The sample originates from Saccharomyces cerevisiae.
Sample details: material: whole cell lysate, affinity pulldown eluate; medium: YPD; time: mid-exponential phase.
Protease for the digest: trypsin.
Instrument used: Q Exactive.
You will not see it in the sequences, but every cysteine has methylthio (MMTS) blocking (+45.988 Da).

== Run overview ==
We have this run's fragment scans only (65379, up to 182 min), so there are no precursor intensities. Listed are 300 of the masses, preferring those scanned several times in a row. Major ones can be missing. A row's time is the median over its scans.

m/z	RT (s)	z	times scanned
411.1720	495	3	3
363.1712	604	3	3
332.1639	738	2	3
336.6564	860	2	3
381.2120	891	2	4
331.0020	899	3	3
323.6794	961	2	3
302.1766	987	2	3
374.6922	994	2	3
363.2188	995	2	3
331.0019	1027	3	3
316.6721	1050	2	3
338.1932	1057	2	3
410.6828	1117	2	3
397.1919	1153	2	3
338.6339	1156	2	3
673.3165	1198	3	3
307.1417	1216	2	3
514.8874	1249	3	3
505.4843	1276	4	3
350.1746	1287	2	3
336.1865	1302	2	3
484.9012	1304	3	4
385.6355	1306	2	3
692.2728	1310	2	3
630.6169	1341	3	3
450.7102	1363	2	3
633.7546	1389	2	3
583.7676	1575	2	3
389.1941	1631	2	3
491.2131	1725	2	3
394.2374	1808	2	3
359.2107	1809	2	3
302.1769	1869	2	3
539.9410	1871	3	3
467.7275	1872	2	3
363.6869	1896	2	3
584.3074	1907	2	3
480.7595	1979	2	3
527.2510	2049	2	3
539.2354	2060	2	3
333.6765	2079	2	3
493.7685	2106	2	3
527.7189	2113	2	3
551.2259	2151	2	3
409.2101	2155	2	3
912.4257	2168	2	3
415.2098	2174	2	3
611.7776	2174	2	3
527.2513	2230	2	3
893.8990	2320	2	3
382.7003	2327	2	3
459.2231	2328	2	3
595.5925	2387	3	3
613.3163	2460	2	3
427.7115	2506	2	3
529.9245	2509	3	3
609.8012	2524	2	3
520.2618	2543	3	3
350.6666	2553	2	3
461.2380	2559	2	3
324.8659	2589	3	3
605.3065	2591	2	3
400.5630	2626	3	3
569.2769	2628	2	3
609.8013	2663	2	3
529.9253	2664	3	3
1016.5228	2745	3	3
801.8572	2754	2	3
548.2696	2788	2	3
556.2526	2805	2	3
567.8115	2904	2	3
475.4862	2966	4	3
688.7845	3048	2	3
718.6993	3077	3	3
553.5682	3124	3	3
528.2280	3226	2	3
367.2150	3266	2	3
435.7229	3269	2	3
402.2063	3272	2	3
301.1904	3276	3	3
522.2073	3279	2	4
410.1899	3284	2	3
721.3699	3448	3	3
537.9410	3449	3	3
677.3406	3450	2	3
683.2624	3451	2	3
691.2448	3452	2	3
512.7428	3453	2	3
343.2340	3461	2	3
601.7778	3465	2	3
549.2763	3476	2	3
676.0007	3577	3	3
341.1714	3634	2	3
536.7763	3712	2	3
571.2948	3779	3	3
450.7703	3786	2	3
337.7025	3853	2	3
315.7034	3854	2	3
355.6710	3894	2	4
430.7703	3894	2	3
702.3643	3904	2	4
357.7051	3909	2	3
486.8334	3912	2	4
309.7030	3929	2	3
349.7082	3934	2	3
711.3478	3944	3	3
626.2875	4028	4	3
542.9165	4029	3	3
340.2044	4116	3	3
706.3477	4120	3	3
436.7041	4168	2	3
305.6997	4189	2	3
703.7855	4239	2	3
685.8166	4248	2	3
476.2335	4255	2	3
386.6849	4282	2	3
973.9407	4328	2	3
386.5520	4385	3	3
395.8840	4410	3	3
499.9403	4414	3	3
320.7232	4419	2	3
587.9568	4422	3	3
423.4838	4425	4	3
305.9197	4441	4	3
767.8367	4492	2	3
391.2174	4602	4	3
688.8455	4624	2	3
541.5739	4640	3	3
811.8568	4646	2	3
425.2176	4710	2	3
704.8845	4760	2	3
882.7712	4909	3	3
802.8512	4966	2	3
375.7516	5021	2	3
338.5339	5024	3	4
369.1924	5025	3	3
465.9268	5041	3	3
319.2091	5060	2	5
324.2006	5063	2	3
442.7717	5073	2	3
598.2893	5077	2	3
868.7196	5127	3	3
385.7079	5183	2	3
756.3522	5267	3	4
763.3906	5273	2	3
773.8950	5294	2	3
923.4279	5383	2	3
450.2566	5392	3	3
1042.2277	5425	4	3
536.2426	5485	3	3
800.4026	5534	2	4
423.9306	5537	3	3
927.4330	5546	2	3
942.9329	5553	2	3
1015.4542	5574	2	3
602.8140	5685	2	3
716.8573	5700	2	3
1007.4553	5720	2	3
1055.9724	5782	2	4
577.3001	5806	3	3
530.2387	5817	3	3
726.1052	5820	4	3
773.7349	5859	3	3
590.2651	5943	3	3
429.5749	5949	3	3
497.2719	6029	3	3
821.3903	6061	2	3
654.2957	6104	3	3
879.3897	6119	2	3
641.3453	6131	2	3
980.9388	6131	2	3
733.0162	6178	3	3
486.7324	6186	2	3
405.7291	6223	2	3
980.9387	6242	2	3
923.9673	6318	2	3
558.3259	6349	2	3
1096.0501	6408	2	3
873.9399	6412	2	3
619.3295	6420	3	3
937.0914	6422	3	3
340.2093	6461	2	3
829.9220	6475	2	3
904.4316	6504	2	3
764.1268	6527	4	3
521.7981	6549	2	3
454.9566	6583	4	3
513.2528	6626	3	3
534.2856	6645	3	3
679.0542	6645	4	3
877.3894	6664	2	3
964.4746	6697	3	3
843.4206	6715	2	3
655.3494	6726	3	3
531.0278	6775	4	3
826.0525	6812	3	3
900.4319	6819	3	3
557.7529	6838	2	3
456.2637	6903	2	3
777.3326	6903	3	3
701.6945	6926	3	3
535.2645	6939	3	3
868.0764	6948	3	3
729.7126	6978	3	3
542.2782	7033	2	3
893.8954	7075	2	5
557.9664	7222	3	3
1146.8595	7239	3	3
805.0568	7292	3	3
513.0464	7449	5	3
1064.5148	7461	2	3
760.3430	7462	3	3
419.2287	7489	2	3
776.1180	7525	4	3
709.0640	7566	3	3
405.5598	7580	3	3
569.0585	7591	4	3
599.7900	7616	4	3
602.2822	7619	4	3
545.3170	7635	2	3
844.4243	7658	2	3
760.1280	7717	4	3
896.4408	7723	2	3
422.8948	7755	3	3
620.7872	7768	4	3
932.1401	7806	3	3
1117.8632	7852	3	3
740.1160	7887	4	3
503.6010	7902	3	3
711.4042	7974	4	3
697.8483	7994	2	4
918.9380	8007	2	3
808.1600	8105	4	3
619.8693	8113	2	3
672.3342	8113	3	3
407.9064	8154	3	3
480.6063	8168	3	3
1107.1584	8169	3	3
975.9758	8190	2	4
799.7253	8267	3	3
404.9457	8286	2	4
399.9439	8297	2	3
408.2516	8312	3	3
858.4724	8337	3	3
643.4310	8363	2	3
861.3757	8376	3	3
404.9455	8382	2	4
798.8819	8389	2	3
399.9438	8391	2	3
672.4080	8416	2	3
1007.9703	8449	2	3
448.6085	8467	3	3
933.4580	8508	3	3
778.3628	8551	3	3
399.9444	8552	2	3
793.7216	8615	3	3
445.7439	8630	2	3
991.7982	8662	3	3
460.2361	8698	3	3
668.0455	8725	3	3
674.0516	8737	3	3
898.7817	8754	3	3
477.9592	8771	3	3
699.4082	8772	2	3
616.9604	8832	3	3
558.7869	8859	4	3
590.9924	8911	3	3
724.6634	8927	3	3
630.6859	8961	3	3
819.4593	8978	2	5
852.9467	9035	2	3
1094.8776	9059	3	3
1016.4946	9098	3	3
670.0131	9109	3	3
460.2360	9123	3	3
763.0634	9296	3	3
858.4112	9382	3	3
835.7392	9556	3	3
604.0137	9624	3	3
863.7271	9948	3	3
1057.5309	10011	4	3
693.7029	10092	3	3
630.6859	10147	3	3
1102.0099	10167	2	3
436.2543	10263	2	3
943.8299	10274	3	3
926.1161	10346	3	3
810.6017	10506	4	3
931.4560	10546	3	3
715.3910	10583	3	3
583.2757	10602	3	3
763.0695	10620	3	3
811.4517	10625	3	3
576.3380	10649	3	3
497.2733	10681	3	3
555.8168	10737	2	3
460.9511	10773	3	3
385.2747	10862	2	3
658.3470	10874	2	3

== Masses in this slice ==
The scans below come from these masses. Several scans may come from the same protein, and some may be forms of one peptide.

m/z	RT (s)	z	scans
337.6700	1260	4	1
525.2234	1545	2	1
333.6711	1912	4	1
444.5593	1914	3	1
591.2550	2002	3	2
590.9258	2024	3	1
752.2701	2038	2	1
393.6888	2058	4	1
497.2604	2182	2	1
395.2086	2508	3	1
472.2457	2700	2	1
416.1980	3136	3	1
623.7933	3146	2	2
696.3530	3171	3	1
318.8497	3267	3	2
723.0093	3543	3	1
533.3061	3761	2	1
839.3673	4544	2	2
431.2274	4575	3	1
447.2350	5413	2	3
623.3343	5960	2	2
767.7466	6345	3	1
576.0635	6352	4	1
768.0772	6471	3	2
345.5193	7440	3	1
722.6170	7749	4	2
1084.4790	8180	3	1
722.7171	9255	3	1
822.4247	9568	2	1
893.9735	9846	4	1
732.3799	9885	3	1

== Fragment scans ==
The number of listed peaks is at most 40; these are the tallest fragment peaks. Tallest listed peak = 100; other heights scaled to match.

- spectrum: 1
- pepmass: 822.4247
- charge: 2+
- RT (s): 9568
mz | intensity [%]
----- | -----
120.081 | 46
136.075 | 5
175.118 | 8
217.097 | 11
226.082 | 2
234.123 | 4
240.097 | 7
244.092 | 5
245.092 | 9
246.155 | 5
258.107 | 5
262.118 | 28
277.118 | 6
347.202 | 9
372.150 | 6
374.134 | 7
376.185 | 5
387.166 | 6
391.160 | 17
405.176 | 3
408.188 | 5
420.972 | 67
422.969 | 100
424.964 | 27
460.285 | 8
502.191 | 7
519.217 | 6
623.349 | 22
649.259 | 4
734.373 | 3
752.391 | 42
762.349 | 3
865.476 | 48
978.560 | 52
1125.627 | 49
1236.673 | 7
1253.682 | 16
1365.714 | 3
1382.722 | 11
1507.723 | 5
Proposed peptides:
* FNEQFLIEYLTAR: 99%
Source protein: Protein ECM21 (ECM21, P38167)
Identified fragments: imm F at 120.08; imm Y at 136.08; y1+ at 175.12; internal NE-H2O at 226.08; a2+ at 234.12; internal EQ-H2O at 240.10; internal NE at 244.09; b2-NH3+ at 245.09; y2+ at 246.16; internal EQ at 258.11; b2+ at 262.12; y3+ at 347.20; internal NEQ at 372.15; b3-NH3+ at 374.13; internal EQF-H2O at 387.17; b3+ at 391.16; internal EQF at 405.18; y4+ at 460.29; b4-NH3+ at 502.19; b4+ at 519.22; y5+ at 623.35; b5-NH3+ at 649.26; y6+ at 752.39; b6-NH3+ at 762.35; y7+ at 865.48; y8+ at 978.56; y9+ at 1125.63; y10+ at 1253.68; y11+ at 1382.72

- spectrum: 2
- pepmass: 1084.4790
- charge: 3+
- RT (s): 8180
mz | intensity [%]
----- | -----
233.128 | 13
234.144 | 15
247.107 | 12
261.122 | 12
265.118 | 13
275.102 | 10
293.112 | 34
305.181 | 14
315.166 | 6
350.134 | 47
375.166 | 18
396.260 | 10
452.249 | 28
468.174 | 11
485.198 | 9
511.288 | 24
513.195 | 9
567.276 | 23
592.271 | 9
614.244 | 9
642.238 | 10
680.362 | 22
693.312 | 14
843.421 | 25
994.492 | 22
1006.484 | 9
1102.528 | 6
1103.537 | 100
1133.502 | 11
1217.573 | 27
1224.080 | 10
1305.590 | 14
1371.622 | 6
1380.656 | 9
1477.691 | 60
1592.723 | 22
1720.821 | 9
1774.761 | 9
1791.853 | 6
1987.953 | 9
Proposed peptides:
* GYEYEYDQTDPVAKDPYNPYYLDFASK: 99%
Source protein: Protein ECM21 (ECM21, P38167)
Identified fragments: internal PY-CO at 233.13; y2+ at 234.14; internal PY at 261.12; internal YE-CO at 265.12; internal YE-H2O at 275.10; internal YE at 293.11; y3+ at 305.18; internal AKD at 315.17; b3+ at 350.13; internal PYN at 375.17; internal PVAK at 396.26; y4+ at 452.25; a4+ at 485.20; internal PVAKD at 511.29; b4+ at 513.20; y5+ at 567.28; a5+ at 614.24; b5+ at 642.24; y6+ at 680.36; y7+ at 843.42; y17++ at 994.49; y8+ at 1006.48; y19++ at 1102.53; y9+ at 1103.54; y10+ at 1217.57; y21++ at 1224.08; y22++ at 1305.59; y11+ at 1380.66; y12+ at 1477.69; y13+ at 1592.72; y14+ at 1720.82; y15+ at 1791.85; y17+ at 1987.95

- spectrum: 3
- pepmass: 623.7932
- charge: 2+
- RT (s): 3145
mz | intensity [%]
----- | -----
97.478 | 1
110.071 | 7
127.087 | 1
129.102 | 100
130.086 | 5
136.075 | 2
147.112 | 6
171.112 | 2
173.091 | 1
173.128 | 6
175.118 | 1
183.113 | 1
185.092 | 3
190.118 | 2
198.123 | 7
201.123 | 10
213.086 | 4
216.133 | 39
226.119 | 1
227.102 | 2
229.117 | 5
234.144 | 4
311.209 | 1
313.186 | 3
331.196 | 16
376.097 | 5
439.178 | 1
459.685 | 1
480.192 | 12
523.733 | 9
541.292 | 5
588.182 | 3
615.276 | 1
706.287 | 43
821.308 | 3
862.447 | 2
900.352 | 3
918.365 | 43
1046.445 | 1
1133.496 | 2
Proposed peptides:
* ISKPDPECPSK: 99%
Source protein: Protein ECM21 (ECM21, P38167)
Identified fragments: y1-H2O+ at 129.10; y1-NH3+ at 130.09; y1+ at 147.11; a2+ at 173.13; b2-H2O+ at 183.11; internal PS at 185.09; b2+ at 201.12; internal PD at 213.09; y2-H2O+ at 216.13; internal PE at 227.10; y2+ at 234.14; b3-H2O+ at 311.21; y3-H2O+ at 313.19; y3+ at 331.20; internal PEC at 376.10; internal PDPE at 439.18; y8++ at 459.69; y4+ at 480.19; y9++ at 523.73; b5+ at 541.29; p-NH3++ at 615.28; y6+ at 706.29; y7+ at 821.31; y8-H2O+ at 900.35; y8+ at 918.37; y10+ at 1133.50

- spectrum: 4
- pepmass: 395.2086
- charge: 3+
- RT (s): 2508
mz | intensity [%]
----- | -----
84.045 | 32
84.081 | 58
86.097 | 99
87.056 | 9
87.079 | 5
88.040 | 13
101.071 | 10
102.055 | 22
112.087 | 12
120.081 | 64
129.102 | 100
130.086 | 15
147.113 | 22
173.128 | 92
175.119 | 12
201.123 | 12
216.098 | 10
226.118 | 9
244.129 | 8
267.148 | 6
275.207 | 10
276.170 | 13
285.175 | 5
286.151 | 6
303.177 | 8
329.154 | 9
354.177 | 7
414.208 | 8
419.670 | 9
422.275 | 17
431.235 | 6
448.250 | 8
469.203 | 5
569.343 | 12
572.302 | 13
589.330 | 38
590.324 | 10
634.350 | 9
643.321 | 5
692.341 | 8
Proposed peptides:
* DKQNEFFKK: 99%
Source protein: Protein ECM21 (ECM21, P38167)
Identified fragments: imm E-H2O at 84.05; imm K-NH3 at 84.08; imm N at 87.06; a1+ at 88.04; imm Q at 101.07; imm E at 102.06; imm F at 120.08; y1-H2O+ at 129.10; y1-NH3+ at 130.09; y1+ at 147.11; b2-H2O+ at 226.12; b2+ at 244.13; y2+ at 275.21; y4++ at 285.18; b3-H2O+ at 354.18; y3+ at 422.28; b4-NH3+ at 469.20; y4+ at 569.34

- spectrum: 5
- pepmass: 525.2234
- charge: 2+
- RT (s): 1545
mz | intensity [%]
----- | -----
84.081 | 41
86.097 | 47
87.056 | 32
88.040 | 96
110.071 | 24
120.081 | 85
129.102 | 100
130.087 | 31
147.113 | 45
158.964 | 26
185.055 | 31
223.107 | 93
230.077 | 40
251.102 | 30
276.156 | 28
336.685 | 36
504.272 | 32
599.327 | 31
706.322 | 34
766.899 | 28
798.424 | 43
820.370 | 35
Proposed peptides:
* DNNSDDIEK: 99%
Source protein: ATP-dependent permease MDL2, mitochondrial (MDL2, P33311)
Identified fragments: imm K-NH3 at 84.08; imm L/I at 86.10; imm N at 87.06; a1+ at 88.04; y1-H2O+ at 129.10; y1-NH3+ at 130.09; y1+ at 147.11; b2+ at 230.08; y2+ at 276.16; y4+ at 504.27; y6+ at 706.32; y7+ at 820.37

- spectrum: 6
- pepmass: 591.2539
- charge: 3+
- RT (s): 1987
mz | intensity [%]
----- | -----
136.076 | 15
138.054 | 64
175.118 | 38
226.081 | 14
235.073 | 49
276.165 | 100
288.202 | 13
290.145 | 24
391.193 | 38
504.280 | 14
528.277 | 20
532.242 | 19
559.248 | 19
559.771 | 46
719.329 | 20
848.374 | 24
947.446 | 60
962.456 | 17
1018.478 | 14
Proposed peptides:
* ENNSGDHPGSGSELN[Deamidated]TR: 90%
Source protein: Protein ECM21 (ECM21, P38167)
Identified fragments: y1+ at 175.12; b2-H2O+ at 226.08; y2+ at 276.17; y3+ at 391.19; y4+ at 504.28; y10+ at 1018.48

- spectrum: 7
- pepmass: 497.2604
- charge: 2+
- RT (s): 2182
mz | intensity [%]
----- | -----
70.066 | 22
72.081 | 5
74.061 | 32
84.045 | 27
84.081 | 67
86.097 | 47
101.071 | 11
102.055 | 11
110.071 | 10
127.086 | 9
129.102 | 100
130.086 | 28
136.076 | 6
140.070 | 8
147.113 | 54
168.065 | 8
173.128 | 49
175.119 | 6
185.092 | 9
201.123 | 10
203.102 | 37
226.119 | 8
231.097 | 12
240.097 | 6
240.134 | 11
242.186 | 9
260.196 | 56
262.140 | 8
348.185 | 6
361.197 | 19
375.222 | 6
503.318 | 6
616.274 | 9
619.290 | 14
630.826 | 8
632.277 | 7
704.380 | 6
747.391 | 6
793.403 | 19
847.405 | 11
Proposed peptides:
* SRFNNLDK: 90%
Source protein: Protein ECM21 (ECM21, P38167)
Identified fragments: imm K-NH3 at 84.08; imm L/I at 86.10; y1-H2O+ at 129.10; y1-NH3+ at 130.09; y1+ at 147.11; y2+ at 262.14; y3+ at 375.22; b5+ at 619.29; b7+ at 847.41

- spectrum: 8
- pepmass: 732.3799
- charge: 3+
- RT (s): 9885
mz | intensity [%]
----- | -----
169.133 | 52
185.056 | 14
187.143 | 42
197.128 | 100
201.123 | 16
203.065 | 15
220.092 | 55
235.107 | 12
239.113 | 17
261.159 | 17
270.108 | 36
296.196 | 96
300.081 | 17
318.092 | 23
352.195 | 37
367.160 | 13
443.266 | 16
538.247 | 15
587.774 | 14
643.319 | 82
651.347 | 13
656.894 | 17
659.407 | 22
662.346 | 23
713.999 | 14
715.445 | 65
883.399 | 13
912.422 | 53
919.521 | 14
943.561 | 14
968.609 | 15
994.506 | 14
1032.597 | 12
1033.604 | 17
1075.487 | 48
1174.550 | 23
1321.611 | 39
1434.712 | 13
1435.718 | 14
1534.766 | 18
Proposed peptides:
* THLYQPGDYVFLVPVVFSN: 99%
Source protein: Protein ECM21 (ECM21, P38167)
Identified fragments: internal VP-CO at 169.13; internal VP at 197.13; y2-NH3+ at 203.07; y2+ at 220.09; internal FS at 235.11; b2+ at 239.11; internal FL at 261.16; internal PGD at 270.11; internal VPV at 296.20; b3+ at 352.20; y3+ at 367.16; internal PVVF at 443.27; b9++ at 538.25; b10++ at 587.77; b5+ at 643.32; y6+ at 662.35; b8+ at 912.42; b9+ at 1075.49; b10+ at 1174.55; b11+ at 1321.61; b12+ at 1434.71; b12+ isotope at 1435.72; y14-H2O+ at 1534.77

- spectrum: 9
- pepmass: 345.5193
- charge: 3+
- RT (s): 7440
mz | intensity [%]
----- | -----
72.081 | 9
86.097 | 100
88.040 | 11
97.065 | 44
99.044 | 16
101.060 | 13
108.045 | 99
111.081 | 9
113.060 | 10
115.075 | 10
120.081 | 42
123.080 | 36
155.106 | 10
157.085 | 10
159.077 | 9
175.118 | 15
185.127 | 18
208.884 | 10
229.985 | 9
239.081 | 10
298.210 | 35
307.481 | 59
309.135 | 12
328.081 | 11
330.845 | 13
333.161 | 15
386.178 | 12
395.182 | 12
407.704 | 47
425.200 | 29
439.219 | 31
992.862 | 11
Proposed peptides: none found

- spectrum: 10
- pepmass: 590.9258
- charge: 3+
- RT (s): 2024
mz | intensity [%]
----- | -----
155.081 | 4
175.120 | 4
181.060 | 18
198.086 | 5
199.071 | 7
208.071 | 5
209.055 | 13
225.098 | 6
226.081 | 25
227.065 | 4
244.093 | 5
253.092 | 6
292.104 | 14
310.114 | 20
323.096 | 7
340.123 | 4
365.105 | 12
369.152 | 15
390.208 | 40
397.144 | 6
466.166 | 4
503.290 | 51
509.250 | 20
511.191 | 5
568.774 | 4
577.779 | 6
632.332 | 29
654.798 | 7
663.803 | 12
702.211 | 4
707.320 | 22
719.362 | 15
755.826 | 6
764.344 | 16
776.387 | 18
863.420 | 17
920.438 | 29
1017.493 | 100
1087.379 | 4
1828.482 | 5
Relative to scan 6, this peptide measures about 0.98 Da lighter. Recurring here: scan 6's y1+. Moved by the same mass: scan 6's y3+ to 390.21, y4+ to 503.29, y10+ to 1017.49.
Proposed peptides:
* ENNSGDHPGSGSELNTR: 99%
Source protein: Protein ECM21 (ECM21, P38167)
Identified fragments: internal PG at 155.08; y1+ at 175.12; internal DH-CO at 225.10; b2-H2O+ at 226.08; b2-NH3+ at 227.07; b2+ at 244.09; internal DH at 253.09; internal GDH at 310.11; b3-H2O+ at 340.12; y3+ at 390.21; internal SGDH at 397.14; y4+ at 503.29; y10++ at 509.25; y11-H2O++ at 568.77; y11++ at 577.78; y5+ at 632.33; y13-H2O++ at 654.80; y13++ at 663.80; y14++ at 707.32; y6+ at 719.36; y15-NH3++ at 755.83; y15++ at 764.34; y7+ at 776.39; y8+ at 863.42; y9+ at 920.44; y10+ at 1017.49

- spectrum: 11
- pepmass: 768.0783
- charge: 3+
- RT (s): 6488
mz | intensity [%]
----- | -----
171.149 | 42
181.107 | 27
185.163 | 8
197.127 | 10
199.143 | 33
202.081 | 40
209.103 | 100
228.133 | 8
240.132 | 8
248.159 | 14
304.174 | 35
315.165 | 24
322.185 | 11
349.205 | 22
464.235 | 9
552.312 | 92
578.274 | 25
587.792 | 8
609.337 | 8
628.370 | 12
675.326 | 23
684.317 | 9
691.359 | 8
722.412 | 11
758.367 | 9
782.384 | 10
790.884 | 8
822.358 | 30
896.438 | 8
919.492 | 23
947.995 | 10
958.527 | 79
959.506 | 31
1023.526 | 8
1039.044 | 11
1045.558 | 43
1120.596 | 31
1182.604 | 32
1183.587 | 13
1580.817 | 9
Proposed peptides:
* HALSSLLGGANVHSPAVLNN[Deamidated]TTK: 95%
Source protein: Protein ECM21 (ECM21, P38167)
Identified fragments: a2+ at 181.11; b2+ at 209.10; internal LN at 228.13; y2+ at 248.16; b3-H2O+ at 304.17; b3+ at 322.19; y3+ at 349.21; y4+ at 464.24; y5+ at 578.27; b6+ at 609.34; y6+ at 691.36; b7+ at 722.41; y16-NH3++ at 782.38; y9+ at 958.53; y21-NH3++ at 1039.04; y10+ at 1045.56; b12+ at 1120.60; y11+ at 1182.60; y16+ at 1580.82

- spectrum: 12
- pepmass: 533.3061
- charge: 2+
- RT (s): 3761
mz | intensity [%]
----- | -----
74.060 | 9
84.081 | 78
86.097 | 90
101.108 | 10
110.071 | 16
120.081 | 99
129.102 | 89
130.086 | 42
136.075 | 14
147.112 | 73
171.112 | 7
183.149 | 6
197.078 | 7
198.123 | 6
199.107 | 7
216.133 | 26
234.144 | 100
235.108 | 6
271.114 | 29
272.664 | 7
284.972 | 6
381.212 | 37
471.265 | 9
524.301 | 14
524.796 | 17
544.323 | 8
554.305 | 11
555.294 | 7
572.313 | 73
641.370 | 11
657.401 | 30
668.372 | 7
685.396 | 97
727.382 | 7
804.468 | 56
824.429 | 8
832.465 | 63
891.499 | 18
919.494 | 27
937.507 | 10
Proposed peptides:
* RISNTLFSK: 99%
Source protein: Protein ECM21 (ECM21, P38167)
Identified fragments: imm T at 74.06; imm K-NH3 at 84.08; imm L/I at 86.10; imm K at 101.11; imm F at 120.08; y1-H2O+ at 129.10; y1-NH3+ at 130.09; y1+ at 147.11; y2-H2O+ at 216.13; y2+ at 234.14; internal FS at 235.11; y3+ at 381.21; b4+ at 471.27; p-H2O++ at 524.30; p-NH3++ at 524.80; b5-H2O+ at 554.31; b5+ at 572.31; a6+ at 657.40; b6-NH3+ at 668.37; b6+ at 685.40; a7+ at 804.47; b7+ at 832.47; y8-H2O+ at 891.50; b8+ at 919.49

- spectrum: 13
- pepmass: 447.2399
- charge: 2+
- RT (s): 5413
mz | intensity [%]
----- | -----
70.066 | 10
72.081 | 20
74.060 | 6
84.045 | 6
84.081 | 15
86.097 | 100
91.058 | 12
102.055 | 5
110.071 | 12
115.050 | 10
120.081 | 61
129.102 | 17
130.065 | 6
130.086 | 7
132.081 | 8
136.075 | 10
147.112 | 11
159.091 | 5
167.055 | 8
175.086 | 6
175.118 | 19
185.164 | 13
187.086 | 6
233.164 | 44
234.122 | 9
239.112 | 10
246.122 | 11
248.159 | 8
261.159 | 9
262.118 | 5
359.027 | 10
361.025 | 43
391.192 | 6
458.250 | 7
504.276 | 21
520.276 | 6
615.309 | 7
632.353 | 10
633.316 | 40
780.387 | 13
Proposed peptides:
* LFELTDR: 99%
Source protein: ATP-dependent permease MDL2, mitochondrial (MDL2, P33311)
Identified fragments: imm T at 74.06; imm E-H2O at 84.05; imm L/I at 86.10; imm E at 102.06; imm F at 120.08; y1+ at 175.12; a2+ at 233.16; b2+ at 261.16; y3+ at 391.19; y4+ at 504.28; y5-H2O+ at 615.31; y5+ at 633.32; y6+ at 780.39

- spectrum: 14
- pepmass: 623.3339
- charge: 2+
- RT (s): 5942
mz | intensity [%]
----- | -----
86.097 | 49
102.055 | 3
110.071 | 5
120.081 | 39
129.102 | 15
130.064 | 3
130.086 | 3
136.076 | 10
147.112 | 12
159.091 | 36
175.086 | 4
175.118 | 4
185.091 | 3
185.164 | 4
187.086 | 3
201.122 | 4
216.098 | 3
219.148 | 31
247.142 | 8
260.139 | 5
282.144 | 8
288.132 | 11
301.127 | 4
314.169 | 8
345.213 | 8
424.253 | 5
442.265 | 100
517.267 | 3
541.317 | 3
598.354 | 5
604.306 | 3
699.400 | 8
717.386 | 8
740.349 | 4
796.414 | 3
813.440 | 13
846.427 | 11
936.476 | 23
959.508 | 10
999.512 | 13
Proposed peptides:
* VFWNTGVPPTK: 99%
Source protein: Protein ECM21 (ECM21, P38167)
Identified fragments: imm F at 120.08; y1-H2O+ at 129.10; y1-NH3+ at 130.09; y1+ at 147.11; imm W at 159.09; internal NT at 216.10; a2+ at 219.15; b2+ at 247.14; internal WN at 301.13; y3+ at 345.21; y4-H2O+ at 424.25; y4+ at 442.27; y6+ at 598.35; y7+ at 699.40; y8-NH3+ at 796.41; y8+ at 813.44; y9+ at 999.51

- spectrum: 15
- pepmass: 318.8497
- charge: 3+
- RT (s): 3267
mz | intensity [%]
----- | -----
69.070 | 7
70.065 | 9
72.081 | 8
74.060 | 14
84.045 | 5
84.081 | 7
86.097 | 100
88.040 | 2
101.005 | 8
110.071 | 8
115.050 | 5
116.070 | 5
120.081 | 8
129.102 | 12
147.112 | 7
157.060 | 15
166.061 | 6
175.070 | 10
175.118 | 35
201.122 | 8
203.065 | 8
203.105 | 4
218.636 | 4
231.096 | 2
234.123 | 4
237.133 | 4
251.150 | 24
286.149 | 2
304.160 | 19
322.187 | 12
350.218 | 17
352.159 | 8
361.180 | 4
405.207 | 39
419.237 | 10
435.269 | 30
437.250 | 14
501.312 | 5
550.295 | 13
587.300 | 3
Proposed peptides:
* IHVSITER: 99%
Source protein: Protein ECM21 (ECM21, P38167)
Identified fragments: imm V at 72.08; imm T at 74.06; imm E-H2O at 84.05; imm L/I at 86.10; imm H at 110.07; y1+ at 175.12; internal SI at 201.12; y3++ at 203.11; internal TE at 231.10; internal HV at 237.13; b2+ at 251.15; y2-H2O+ at 286.15; y2+ at 304.16; b3+ at 350.22; y3+ at 405.21; b4-H2O+ at 419.24; b4+ at 437.25

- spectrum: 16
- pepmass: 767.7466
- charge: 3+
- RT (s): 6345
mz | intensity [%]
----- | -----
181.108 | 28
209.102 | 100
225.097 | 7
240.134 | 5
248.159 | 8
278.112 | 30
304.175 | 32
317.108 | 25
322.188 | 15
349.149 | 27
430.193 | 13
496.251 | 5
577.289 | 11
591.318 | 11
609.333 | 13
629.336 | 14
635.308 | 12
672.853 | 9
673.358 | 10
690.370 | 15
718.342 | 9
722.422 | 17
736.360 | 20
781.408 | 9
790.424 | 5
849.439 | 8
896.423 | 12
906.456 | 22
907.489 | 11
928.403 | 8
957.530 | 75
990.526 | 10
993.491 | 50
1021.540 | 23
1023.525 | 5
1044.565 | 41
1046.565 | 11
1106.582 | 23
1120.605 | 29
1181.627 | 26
Against scan 11, this peptide measures about 1.00 Da lighter. Shared peaks include scan 11's b2+, b3+, b6+, b7+, b12+ and y2+. Moved by the same mass: scan 11's y5+ to 577.29, y6+ to 690.37, y9+ to 957.53, y10+ to 1044.57, y11+ to 1181.63.
Proposed peptides:
* HALSSLLGGANVHSPAVLNNTTK: 99%
Source protein: Protein ECM21 (ECM21, P38167)
Identified fragments: a2+ at 181.11; b2+ at 209.10; internal HS at 225.10; y2+ at 248.16; b3-H2O+ at 304.18; b3+ at 322.19; b5+ at 496.25; y5+ at 577.29; y11++ at 591.32; b6+ at 609.33; b13++ at 629.34; b14++ at 672.85; y6-NH3+ at 673.36; y6+ at 690.37; b7+ at 722.42; y16-H2O++ at 781.41; y16++ at 790.42; b10+ at 907.49; y9+ at 957.53; y20++ at 990.53; b11+ at 1021.54; y10+ at 1044.57; b12+ at 1120.61; y11+ at 1181.63

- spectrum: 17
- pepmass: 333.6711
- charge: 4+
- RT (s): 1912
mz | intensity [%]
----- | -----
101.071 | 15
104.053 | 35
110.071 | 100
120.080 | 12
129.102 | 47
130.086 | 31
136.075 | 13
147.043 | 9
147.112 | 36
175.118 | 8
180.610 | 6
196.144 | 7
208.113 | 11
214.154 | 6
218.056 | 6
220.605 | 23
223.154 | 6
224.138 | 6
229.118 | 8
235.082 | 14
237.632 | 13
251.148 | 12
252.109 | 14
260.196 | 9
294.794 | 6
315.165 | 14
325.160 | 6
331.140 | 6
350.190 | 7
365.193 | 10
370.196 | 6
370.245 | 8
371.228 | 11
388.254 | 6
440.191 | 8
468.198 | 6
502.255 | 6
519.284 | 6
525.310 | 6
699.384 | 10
Proposed peptides:
* NHLHMSSHQLK: 99%
Source protein: Protein ECM21 (ECM21, P38167)
Identified fragments: imm Q at 101.07; imm M at 104.05; imm H at 110.07; y1-H2O+ at 129.10; y1-NH3+ at 130.09; y1+ at 147.11; internal HL-CO at 223.15; b2-NH3+ at 235.08; internal HL at 251.15; b2+ at 252.11; y2+ at 260.20; y6++ at 350.19; b3+ at 365.19; y3-H2O+ at 370.25; y3-NH3+ at 371.23; y3+ at 388.25; b4+ at 502.26; y4+ at 525.31; y6+ at 699.38

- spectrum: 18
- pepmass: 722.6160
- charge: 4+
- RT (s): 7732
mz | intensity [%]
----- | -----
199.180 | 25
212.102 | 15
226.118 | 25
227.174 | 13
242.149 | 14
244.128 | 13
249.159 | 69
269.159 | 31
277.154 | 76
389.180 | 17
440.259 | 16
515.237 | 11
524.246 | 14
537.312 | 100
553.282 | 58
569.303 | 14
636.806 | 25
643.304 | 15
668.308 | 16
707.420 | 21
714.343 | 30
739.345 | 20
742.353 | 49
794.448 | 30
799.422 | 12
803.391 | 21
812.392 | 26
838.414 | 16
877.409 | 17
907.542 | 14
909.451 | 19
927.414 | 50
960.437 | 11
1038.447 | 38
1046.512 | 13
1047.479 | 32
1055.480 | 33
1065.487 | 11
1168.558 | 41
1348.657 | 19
Proposed peptides:
* IIPPYGIDAYTSIPNPEHAVAN[Deamidated]GPSHR: 90%
Source protein: Protein ECM21 (ECM21, P38167)
Identified fragments: a2+ at 199.18; b2+ at 227.17; internal AVA at 242.15; y5+ at 553.28; y12++ at 636.81; internal PPYGID at 643.30; y6+ at 668.31; y7+ at 739.35; y14++ at 742.35; y8+ at 838.41; y9+ at 909.45; y10+ at 1046.51; b26-NH3++ at 1348.66

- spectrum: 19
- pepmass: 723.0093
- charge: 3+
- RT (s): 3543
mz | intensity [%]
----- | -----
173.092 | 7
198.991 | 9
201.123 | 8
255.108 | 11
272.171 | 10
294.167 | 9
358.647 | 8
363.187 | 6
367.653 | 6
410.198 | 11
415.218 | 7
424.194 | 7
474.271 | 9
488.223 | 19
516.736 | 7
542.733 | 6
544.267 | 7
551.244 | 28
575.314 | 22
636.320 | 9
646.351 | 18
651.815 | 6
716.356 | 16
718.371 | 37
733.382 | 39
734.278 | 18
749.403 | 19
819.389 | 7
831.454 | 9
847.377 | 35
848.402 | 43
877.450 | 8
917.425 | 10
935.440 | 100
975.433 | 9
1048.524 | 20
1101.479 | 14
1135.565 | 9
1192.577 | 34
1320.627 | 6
Proposed peptides:
* RHS[Phospho]TTAIQGSISDSATTTPR: 85%
* RHST[Phospho]TAIQGSISDSATTTPR: 5%
* RHSTT[Phospho]AIQGSISDSATTTPR: 5%
The peaks do not settle the modification site.
Source protein: Protein ECM21 (ECM21, P38167)
Identified fragments (first sequence): internal TA at 173.09; internal SI at 201.12; y2+ at 272.17; b2+ at 294.17; b6-H2O++ at 358.65; b3-H3PO4+ at 363.19; b6++ at 367.65; b7++ at 424.19; y4+ at 474.27; b8++ at 488.22; b9++ at 516.74; b10-H2O++ at 551.24; y5+ at 575.31; b6-H3PO4+ at 636.32; y6+ at 646.35; y13-H2O++ at 651.82; y7-NH3+ at 716.36; y7+ at 733.38; b7-H3PO4+ at 749.40; a7+ at 819.39; b7+ at 847.38; y8+ at 848.40; y9-H2O+ at 917.43; y9+ at 935.44; b8+ at 975.43; y10+ at 1048.52; b10-H2O+ at 1101.48; y11+ at 1135.57; y12+ at 1192.58; y13+ at 1320.63

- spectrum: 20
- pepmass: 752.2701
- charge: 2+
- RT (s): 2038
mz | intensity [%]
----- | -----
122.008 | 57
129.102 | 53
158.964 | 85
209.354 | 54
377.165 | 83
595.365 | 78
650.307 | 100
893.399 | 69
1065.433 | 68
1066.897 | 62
Proposed peptides:
* SSCDGDENSTTGER: 60%
* something else: 40%
Source protein: Protein MUK1 (MUK1, Q02866), if the peptide is right
Identified fragments: y6+ at 650.31; y8+ at 893.40; y10+ at 1065.43

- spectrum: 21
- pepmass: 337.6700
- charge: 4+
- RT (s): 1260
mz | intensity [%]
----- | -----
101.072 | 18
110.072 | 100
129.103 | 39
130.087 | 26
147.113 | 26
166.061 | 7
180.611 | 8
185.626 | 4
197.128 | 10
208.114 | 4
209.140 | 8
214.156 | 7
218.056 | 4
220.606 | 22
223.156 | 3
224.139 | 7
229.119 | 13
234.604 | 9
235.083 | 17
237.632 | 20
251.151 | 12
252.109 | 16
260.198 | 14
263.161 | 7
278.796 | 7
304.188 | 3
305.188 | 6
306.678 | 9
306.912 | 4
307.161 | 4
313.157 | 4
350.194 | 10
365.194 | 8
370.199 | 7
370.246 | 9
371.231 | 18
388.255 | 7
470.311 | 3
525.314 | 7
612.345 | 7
Against scan 17, this peptide measures about 16.00 Da heavier. Recurring here: scan 17's b2+, b3+, y1+, y2+, y3+, y4+ and y6++.
Proposed peptides:
* NHLHM[Oxidation]SSHQLK: 99%
Source protein: Protein ECM21 (ECM21, P38167)
Identified fragments: imm Q at 101.07; imm H at 110.07; y1-H2O+ at 129.10; y1-NH3+ at 130.09; y1+ at 147.11; internal HL-CO at 223.16; b2-NH3+ at 235.08; internal HL at 251.15; b2+ at 252.11; y2+ at 260.20; y4++ at 263.16; y5++ at 306.68; y6++ at 350.19; b3+ at 365.19; y3-H2O+ at 370.25; y3-NH3+ at 371.23; y3+ at 388.26; y4+ at 525.31; y5+ at 612.35

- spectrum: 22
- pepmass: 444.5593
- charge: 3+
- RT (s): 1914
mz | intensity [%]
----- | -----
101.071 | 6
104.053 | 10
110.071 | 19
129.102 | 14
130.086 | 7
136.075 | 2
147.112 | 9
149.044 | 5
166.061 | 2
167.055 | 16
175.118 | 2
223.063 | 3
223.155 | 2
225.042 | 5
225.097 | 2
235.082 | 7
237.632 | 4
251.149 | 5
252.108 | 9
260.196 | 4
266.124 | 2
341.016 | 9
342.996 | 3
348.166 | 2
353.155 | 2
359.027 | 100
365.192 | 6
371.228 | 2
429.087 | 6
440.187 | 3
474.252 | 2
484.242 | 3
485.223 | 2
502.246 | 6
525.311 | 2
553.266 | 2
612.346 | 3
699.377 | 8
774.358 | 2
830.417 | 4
Same neutral mass as scan 17, in a different charge state and at about the same time. Shared peaks include scan 17's b2+, b3+, b4+, y1+, y2+, y4+ and y6+.
Proposed peptides:
* NHLHMSSHQLK: 99%
Source protein: Protein ECM21 (ECM21, P38167)
Identified fragments: imm Q at 101.07; imm M at 104.05; imm H at 110.07; y1-H2O+ at 129.10; y1-NH3+ at 130.09; y1+ at 147.11; b2-NH3+ at 235.08; b2+ at 252.11; y2+ at 260.20; b3-NH3+ at 348.17; internal SHQ at 353.16; b3+ at 365.19; y3-NH3+ at 371.23; internal SSHQ at 440.19; a4+ at 474.25; y8++ at 484.24; b4-NH3+ at 485.22; b4+ at 502.25; y4+ at 525.31; y5+ at 612.35; y6+ at 699.38; y7+ at 830.42

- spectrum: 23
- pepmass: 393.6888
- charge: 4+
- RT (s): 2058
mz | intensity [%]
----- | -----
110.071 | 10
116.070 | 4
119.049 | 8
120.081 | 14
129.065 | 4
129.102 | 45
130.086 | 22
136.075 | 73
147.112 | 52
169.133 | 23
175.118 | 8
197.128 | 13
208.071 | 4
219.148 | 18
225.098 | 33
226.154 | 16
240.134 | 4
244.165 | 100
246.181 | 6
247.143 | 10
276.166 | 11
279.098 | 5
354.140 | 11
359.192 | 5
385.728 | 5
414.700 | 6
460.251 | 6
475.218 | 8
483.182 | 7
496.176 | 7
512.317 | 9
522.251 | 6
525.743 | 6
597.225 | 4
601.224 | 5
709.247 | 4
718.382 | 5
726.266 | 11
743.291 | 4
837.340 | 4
Proposed peptides:
* SHEENEKPVYDPK: 99%
Source protein: Protein ECM21 (ECM21, P38167)
Identified fragments: imm H at 110.07; y1-H2O+ at 129.10; y1-NH3+ at 130.09; imm Y at 136.08; y1+ at 147.11; internal PV-CO at 169.13; internal PV at 197.13; b2+ at 225.10; y2-H2O+ at 226.15; y2+ at 244.17; internal YD at 279.10; b3+ at 354.14; y3+ at 359.19; internal PVYD at 475.22; b4+ at 483.18; y4+ at 522.25; b9++ at 525.74; b5+ at 597.23; b6-NH3+ at 709.25; y6+ at 718.38; b6+ at 726.27; b7-NH3+ at 837.34

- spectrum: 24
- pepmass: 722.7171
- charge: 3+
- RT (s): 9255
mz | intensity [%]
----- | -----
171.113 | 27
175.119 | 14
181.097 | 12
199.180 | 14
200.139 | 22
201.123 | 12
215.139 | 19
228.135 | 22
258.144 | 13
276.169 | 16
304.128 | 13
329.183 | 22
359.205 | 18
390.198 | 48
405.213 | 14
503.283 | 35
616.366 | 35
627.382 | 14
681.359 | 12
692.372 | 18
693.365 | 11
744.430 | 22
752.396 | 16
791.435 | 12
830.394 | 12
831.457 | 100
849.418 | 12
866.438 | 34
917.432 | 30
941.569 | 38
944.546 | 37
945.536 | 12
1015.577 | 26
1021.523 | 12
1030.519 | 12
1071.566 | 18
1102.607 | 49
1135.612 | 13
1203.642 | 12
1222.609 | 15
Proposed peptides:
* FKELYANPTSALSQLLNEK: 99%
Source protein: ATP-dependent permease MDL2, mitochondrial (MDL2, P33311)
Identified fragments: internal LN-CO at 200.14; internal LS at 201.12; internal LN at 228.14; y2-H2O+ at 258.14; b2+ at 276.17; internal LSQ at 329.18; y3+ at 390.20; b3+ at 405.21; y4+ at 503.28; y5+ at 616.37; b5+ at 681.36; y6+ at 744.43; b6+ at 752.40; y7+ at 831.46; b7-NH3+ at 849.42; b7+ at 866.44; y8+ at 944.55; y9+ at 1015.58; y10+ at 1102.61; b11+ at 1222.61

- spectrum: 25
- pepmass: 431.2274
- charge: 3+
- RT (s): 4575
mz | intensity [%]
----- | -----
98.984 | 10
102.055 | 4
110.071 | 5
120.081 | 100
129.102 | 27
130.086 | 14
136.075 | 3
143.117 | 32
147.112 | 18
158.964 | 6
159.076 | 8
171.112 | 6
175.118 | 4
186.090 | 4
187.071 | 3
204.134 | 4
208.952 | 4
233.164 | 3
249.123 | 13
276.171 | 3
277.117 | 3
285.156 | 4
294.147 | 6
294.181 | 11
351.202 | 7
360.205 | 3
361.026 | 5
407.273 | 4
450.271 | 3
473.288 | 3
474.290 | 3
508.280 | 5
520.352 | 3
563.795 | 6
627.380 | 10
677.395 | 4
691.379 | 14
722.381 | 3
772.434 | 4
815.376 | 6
Proposed peptides:
* FEDKDHLLFK: 99%
Source protein: ER membrane protein complex subunit 1 (EMC1, P25574)
Identified fragments: imm E at 102.06; imm H at 110.07; imm F at 120.08; y1-H2O+ at 129.10; y1-NH3+ at 130.09; y1+ at 147.11; y3++ at 204.13; a2+ at 249.12; y2-H2O+ at 276.17; b2+ at 277.12; y2+ at 294.18; y8++ at 508.28; y4+ at 520.35; y9-H2O++ at 563.80; y6+ at 772.43

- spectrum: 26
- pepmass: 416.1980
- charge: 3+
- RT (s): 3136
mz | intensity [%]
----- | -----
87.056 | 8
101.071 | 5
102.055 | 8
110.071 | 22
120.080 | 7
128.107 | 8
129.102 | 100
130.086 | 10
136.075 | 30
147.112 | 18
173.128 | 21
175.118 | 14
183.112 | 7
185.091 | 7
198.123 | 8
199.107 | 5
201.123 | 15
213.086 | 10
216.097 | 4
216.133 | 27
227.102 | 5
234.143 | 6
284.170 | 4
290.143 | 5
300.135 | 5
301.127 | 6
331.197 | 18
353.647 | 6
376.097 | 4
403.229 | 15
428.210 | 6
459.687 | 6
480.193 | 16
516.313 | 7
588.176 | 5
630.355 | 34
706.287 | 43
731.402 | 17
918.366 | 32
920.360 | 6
The same neutral mass as scan 3, at another charge and at about the same time. Shared peaks include scan 3's b2+, y1+, y2+, y3+, y4+, y6+, y8+ and y8++.
Proposed peptides:
* ISKPDPECPSK: 99%
Source protein: Protein ECM21 (ECM21, P38167)
Identified fragments: imm E at 102.06; y1-H2O+ at 129.10; y1-NH3+ at 130.09; y1+ at 147.11; a2+ at 173.13; b2-H2O+ at 183.11; b2+ at 201.12; y2-H2O+ at 216.13; y2+ at 234.14; y3+ at 331.20; y6++ at 353.65; internal PEC at 376.10; internal SKPD at 428.21; y8++ at 459.69; y4+ at 480.19; internal PDPEC at 588.18; y6+ at 706.29; y8+ at 918.37
Probable co-eluting peptide: VTNIIDR [z=2] - y1+ at 175.12; y2+ at 290.14; y3+ at 403.23; y4+ at 516.31; y5+ at 630.36; y6+ at 731.40

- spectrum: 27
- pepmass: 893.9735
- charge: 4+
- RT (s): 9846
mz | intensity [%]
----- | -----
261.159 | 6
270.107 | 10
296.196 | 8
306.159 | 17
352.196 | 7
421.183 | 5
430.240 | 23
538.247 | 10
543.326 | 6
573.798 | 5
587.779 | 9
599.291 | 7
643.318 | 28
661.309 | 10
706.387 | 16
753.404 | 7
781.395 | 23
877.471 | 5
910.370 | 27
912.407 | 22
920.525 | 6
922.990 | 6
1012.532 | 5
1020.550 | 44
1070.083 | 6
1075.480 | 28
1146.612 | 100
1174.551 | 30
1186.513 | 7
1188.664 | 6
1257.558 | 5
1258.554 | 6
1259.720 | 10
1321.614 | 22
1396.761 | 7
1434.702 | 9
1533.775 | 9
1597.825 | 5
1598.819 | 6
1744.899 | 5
Compared with scan 8, this peptide measures about 1377.75 Da heavier. The peaks in common include that scan's b5+, b8+, b9+, b9++, b10+, b10++, b11+ and b12+. Moved by the same mass: scan 8's y2+ to 1597.83 (y14+ here), y3+ to 1744.90 (y15+ here).
Proposed peptides:
* THLYQPGDYVFLVPVVFSNHIPETIYLPSAR: 99%
Source protein: Protein ECM21 (ECM21, P38167)
Identified fragments: internal FL at 261.16; internal PGD at 270.11; internal VPV at 296.20; b3+ at 352.20; y4+ at 430.24; b9++ at 538.25; y5+ at 543.33; b10++ at 587.78; b5+ at 643.32; b11++ at 661.31; y6+ at 706.39; b8+ at 912.41; y8+ at 920.53; y18++ at 1020.55; y19++ at 1070.08; b9+ at 1075.48; y10+ at 1146.61; b10+ at 1174.55; b11+ at 1321.61; y12+ at 1396.76; b12+ at 1434.70; b13+ at 1533.78; y14+ at 1597.83; y14+ isotope at 1598.82; y15+ at 1744.90

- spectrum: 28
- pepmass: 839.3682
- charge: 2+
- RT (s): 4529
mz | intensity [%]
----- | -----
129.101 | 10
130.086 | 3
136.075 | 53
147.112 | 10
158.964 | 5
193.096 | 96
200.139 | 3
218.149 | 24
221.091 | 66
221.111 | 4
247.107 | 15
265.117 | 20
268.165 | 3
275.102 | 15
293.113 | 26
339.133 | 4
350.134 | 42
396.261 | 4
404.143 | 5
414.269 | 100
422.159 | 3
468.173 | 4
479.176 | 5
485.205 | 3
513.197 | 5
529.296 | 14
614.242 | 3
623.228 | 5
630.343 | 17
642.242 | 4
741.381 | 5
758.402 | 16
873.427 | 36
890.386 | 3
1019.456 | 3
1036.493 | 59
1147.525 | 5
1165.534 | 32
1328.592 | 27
Against scan 2, the neutral mass is about 1573.69 Da lighter. The peaks in common include that scan's b3+, b4+ and b5+. Moved by the same mass: that scan's y17+ to 414.27 (y4+ here).
Proposed peptides:
* GYEYEYDQTDPVAK: 99%
Source protein: Protein ECM21 (ECM21, P38167)
Identified fragments: y1-H2O+ at 129.10; y1-NH3+ at 130.09; imm Y at 136.08; y1+ at 147.11; a2+ at 193.10; y2-H2O+ at 200.14; y2+ at 218.15; b2+ at 221.09; internal YE-CO at 265.12; internal PVA at 268.17; internal YE-H2O at 275.10; internal YE at 293.11; b3+ at 350.13; y4-H2O+ at 396.26; y4+ at 414.27; a4+ at 485.21; b4+ at 513.20; y5+ at 529.30; a5+ at 614.24; y6+ at 630.34; b5+ at 642.24; y7-NH3+ at 741.38; y7+ at 758.40; y8+ at 873.43; y9-NH3+ at 1019.46; y9+ at 1036.49; y10-H2O+ at 1147.53; y10+ at 1165.53; y11+ at 1328.59

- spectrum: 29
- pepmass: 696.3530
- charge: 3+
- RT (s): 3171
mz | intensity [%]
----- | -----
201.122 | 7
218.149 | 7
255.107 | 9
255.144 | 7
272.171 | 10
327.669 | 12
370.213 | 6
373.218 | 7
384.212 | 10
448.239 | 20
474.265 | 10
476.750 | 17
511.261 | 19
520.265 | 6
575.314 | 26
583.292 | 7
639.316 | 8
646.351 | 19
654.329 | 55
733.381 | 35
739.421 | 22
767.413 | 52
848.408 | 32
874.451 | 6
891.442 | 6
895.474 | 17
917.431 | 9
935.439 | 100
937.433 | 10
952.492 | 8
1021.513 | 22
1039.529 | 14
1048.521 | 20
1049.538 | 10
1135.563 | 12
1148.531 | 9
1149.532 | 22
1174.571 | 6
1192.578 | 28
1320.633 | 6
Relative to scan 19, this peptide measures about 79.97 Da lighter. Shared peaks include that scan's y6+, y7+, y8+, y9+, y10+, y11+, y12+ and y13+. Moved by the same mass, divided by the ion's charge: that scan's b6++ to 327.67, b7+ to 767.41, b7++ to 384.21, b8+ to 895.47, b8++ to 448.24.
Proposed peptides:
* RHSTTAIQGSISDSATTTPR: 99%
Source protein: Protein ECM21 (ECM21, P38167)
Identified fragments: internal SI at 201.12; y2-NH3+ at 255.14; y2+ at 272.17; b6++ at 327.67; y3+ at 373.22; b7++ at 384.21; b8++ at 448.24; y4+ at 474.27; b9++ at 476.75; b10-H2O++ at 511.26; b10++ at 520.27; y5+ at 575.31; b5+ at 583.29; y6+ at 646.35; b6+ at 654.33; y7+ at 733.38; a7+ at 739.42; b7+ at 767.41; y8+ at 848.41; b8+ at 895.47; y9-H2O+ at 917.43; y9+ at 935.44; b9+ at 952.49; b10-H2O+ at 1021.51; b10+ at 1039.53; y10+ at 1048.52; y11+ at 1135.56; y12-H2O+ at 1174.57; y12+ at 1192.58; y13+ at 1320.63

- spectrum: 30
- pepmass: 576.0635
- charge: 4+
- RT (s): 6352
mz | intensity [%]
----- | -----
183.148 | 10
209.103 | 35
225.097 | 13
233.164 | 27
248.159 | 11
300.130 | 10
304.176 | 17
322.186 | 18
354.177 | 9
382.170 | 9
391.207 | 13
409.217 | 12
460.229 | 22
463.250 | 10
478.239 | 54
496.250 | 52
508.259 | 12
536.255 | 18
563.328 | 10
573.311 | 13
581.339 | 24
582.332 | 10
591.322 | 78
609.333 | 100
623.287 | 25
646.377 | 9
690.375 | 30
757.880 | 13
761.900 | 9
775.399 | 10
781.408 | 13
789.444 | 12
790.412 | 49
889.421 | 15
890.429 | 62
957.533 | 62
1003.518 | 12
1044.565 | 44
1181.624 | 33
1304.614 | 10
The same neutral mass as scan 16, at another charge and at about the same time. Recurring here: that scan's b5+, b6+, y2+, y6+, y9+, y10+, y11+ and y16++.
Proposed peptides:
* HALSSLLGGANVHSPAVLNNTTK: 99%
Source protein: Protein ECM21 (ECM21, P38167)
Identified fragments: b2+ at 209.10; internal HS at 225.10; y2+ at 248.16; internal GGAN at 300.13; b3-H2O+ at 304.18; b3+ at 322.19; b4-H2O+ at 391.21; b4+ at 409.22; y4+ at 463.25; b5-H2O+ at 478.24; b5+ at 496.25; a6+ at 581.34; b6+ at 609.33; y6+ at 690.38; y15++ at 761.90; y16-H2O++ at 781.41; y7+ at 789.44; y16++ at 790.41; y9+ at 957.53; y10+ at 1044.57; y11+ at 1181.62

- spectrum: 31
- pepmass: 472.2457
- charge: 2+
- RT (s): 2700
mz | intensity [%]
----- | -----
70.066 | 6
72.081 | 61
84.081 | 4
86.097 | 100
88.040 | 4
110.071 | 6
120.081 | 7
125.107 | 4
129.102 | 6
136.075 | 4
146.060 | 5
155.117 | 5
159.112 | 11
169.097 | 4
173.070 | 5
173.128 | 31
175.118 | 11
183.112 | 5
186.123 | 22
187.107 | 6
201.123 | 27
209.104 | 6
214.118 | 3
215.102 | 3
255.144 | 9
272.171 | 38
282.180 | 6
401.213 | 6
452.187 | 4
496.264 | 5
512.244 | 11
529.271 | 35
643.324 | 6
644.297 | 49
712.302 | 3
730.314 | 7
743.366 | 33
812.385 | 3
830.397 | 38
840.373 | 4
Proposed peptides:
* LSVDQEPR: 99%
Source protein: Protein ECM21 (ECM21, P38167)
Identified fragments: imm P at 70.07; imm V at 72.08; imm L/I at 86.10; imm D at 88.04; internal SV-CO at 159.11; internal SV-H2O at 169.10; a2+ at 173.13; y1+ at 175.12; b2-H2O+ at 183.11; internal SV at 187.11; b2+ at 201.12; internal VD at 215.10; y2-NH3+ at 255.14; y2+ at 272.17; b3-H2O+ at 282.18; y3+ at 401.21; y4-NH3+ at 512.24; y4+ at 529.27; y5+ at 644.30; y6+ at 743.37; y7-H2O+ at 812.39; y7+ at 830.40

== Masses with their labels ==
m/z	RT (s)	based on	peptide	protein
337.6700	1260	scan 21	NHLHM[Oxidation]SSHQLK	ECM21
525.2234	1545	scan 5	DNNSDDIEK	MDL2
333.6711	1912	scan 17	NHLHMSSHQLK	ECM21
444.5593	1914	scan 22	NHLHMSSHQLK	ECM21
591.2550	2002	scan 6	ENNSGDHPGSGSELN[Deamidated]TR	ECM21
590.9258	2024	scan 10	ENNSGDHPGSGSELNTR	ECM21
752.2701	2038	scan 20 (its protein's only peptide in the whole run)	SSCDGDENSTTGER (uncertain)	MUK1, if the peptide is right (rests on one peptide)
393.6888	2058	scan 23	SHEENEKPVYDPK	ECM21
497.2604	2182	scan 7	SRFNNLDK	ECM21
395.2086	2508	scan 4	DKQNEFFKK	ECM21
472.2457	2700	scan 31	LSVDQEPR	ECM21
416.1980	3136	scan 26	ISKPDPECPSK	ECM21
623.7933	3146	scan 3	ISKPDPECPSK	ECM21
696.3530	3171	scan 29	RHSTTAIQGSISDSATTTPR	ECM21
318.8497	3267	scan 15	IHVSITER	ECM21
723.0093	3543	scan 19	RHS[Phospho]TTAIQGSISDSATTTPR (site uncertain)	ECM21
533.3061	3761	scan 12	RISNTLFSK	ECM21
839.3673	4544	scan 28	GYEYEYDQTDPVAK	ECM21
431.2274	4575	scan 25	FEDKDHLLFK	EMC1
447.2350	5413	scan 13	LFELTDR	MDL2
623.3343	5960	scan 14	VFWNTGVPPTK	ECM21
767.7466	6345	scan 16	HALSSLLGGANVHSPAVLNNTTK	ECM21
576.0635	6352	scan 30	HALSSLLGGANVHSPAVLNNTTK	ECM21
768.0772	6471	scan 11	HALSSLLGGANVHSPAVLNN[Deamidated]TTK	ECM21
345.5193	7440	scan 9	unassigned	-
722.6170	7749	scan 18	IIPPYGIDAYTSIPNPEHAVAN[Deamidated]GPSHR	ECM21
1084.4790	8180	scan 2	GYEYEYDQTDPVAKDPYNPYYLDFASK	ECM21
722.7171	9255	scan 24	FKELYANPTSALSQLLNEK	MDL2
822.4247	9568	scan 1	FNEQFLIEYLTAR	ECM21
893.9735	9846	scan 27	THLYQPGDYVFLVPVVFSNHIPETIYLPSAR	ECM21
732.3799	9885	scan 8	THLYQPGDYVFLVPVVFSN	ECM21

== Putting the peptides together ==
- Scans 1, 2, 3, 4, 6, 7, 8, 10, 11, 12, 14, 15, 16, 17, 18, 19, 21, 22, 23, 26, 27, 28, 29, 30 and 31: 18 peptides of Protein ECM21 (ECM21, P38167). These scans cover residues 52-74, 106-125, 139-146, 192-204, 297-313, 351-361, 438-468, 525-533, 536-546, 624-631, 638-664, 746-772, 788-800, 849-859, 1017-1024 and 1063-1071 of its 1117 residues.
- Scans 5, 13 and 24: 3 peptides of ATP-dependent permease MDL2, mitochondrial (MDL2, P33311). These scans cover residues 421-427, 670-688 and 743-751 of its 773 residues.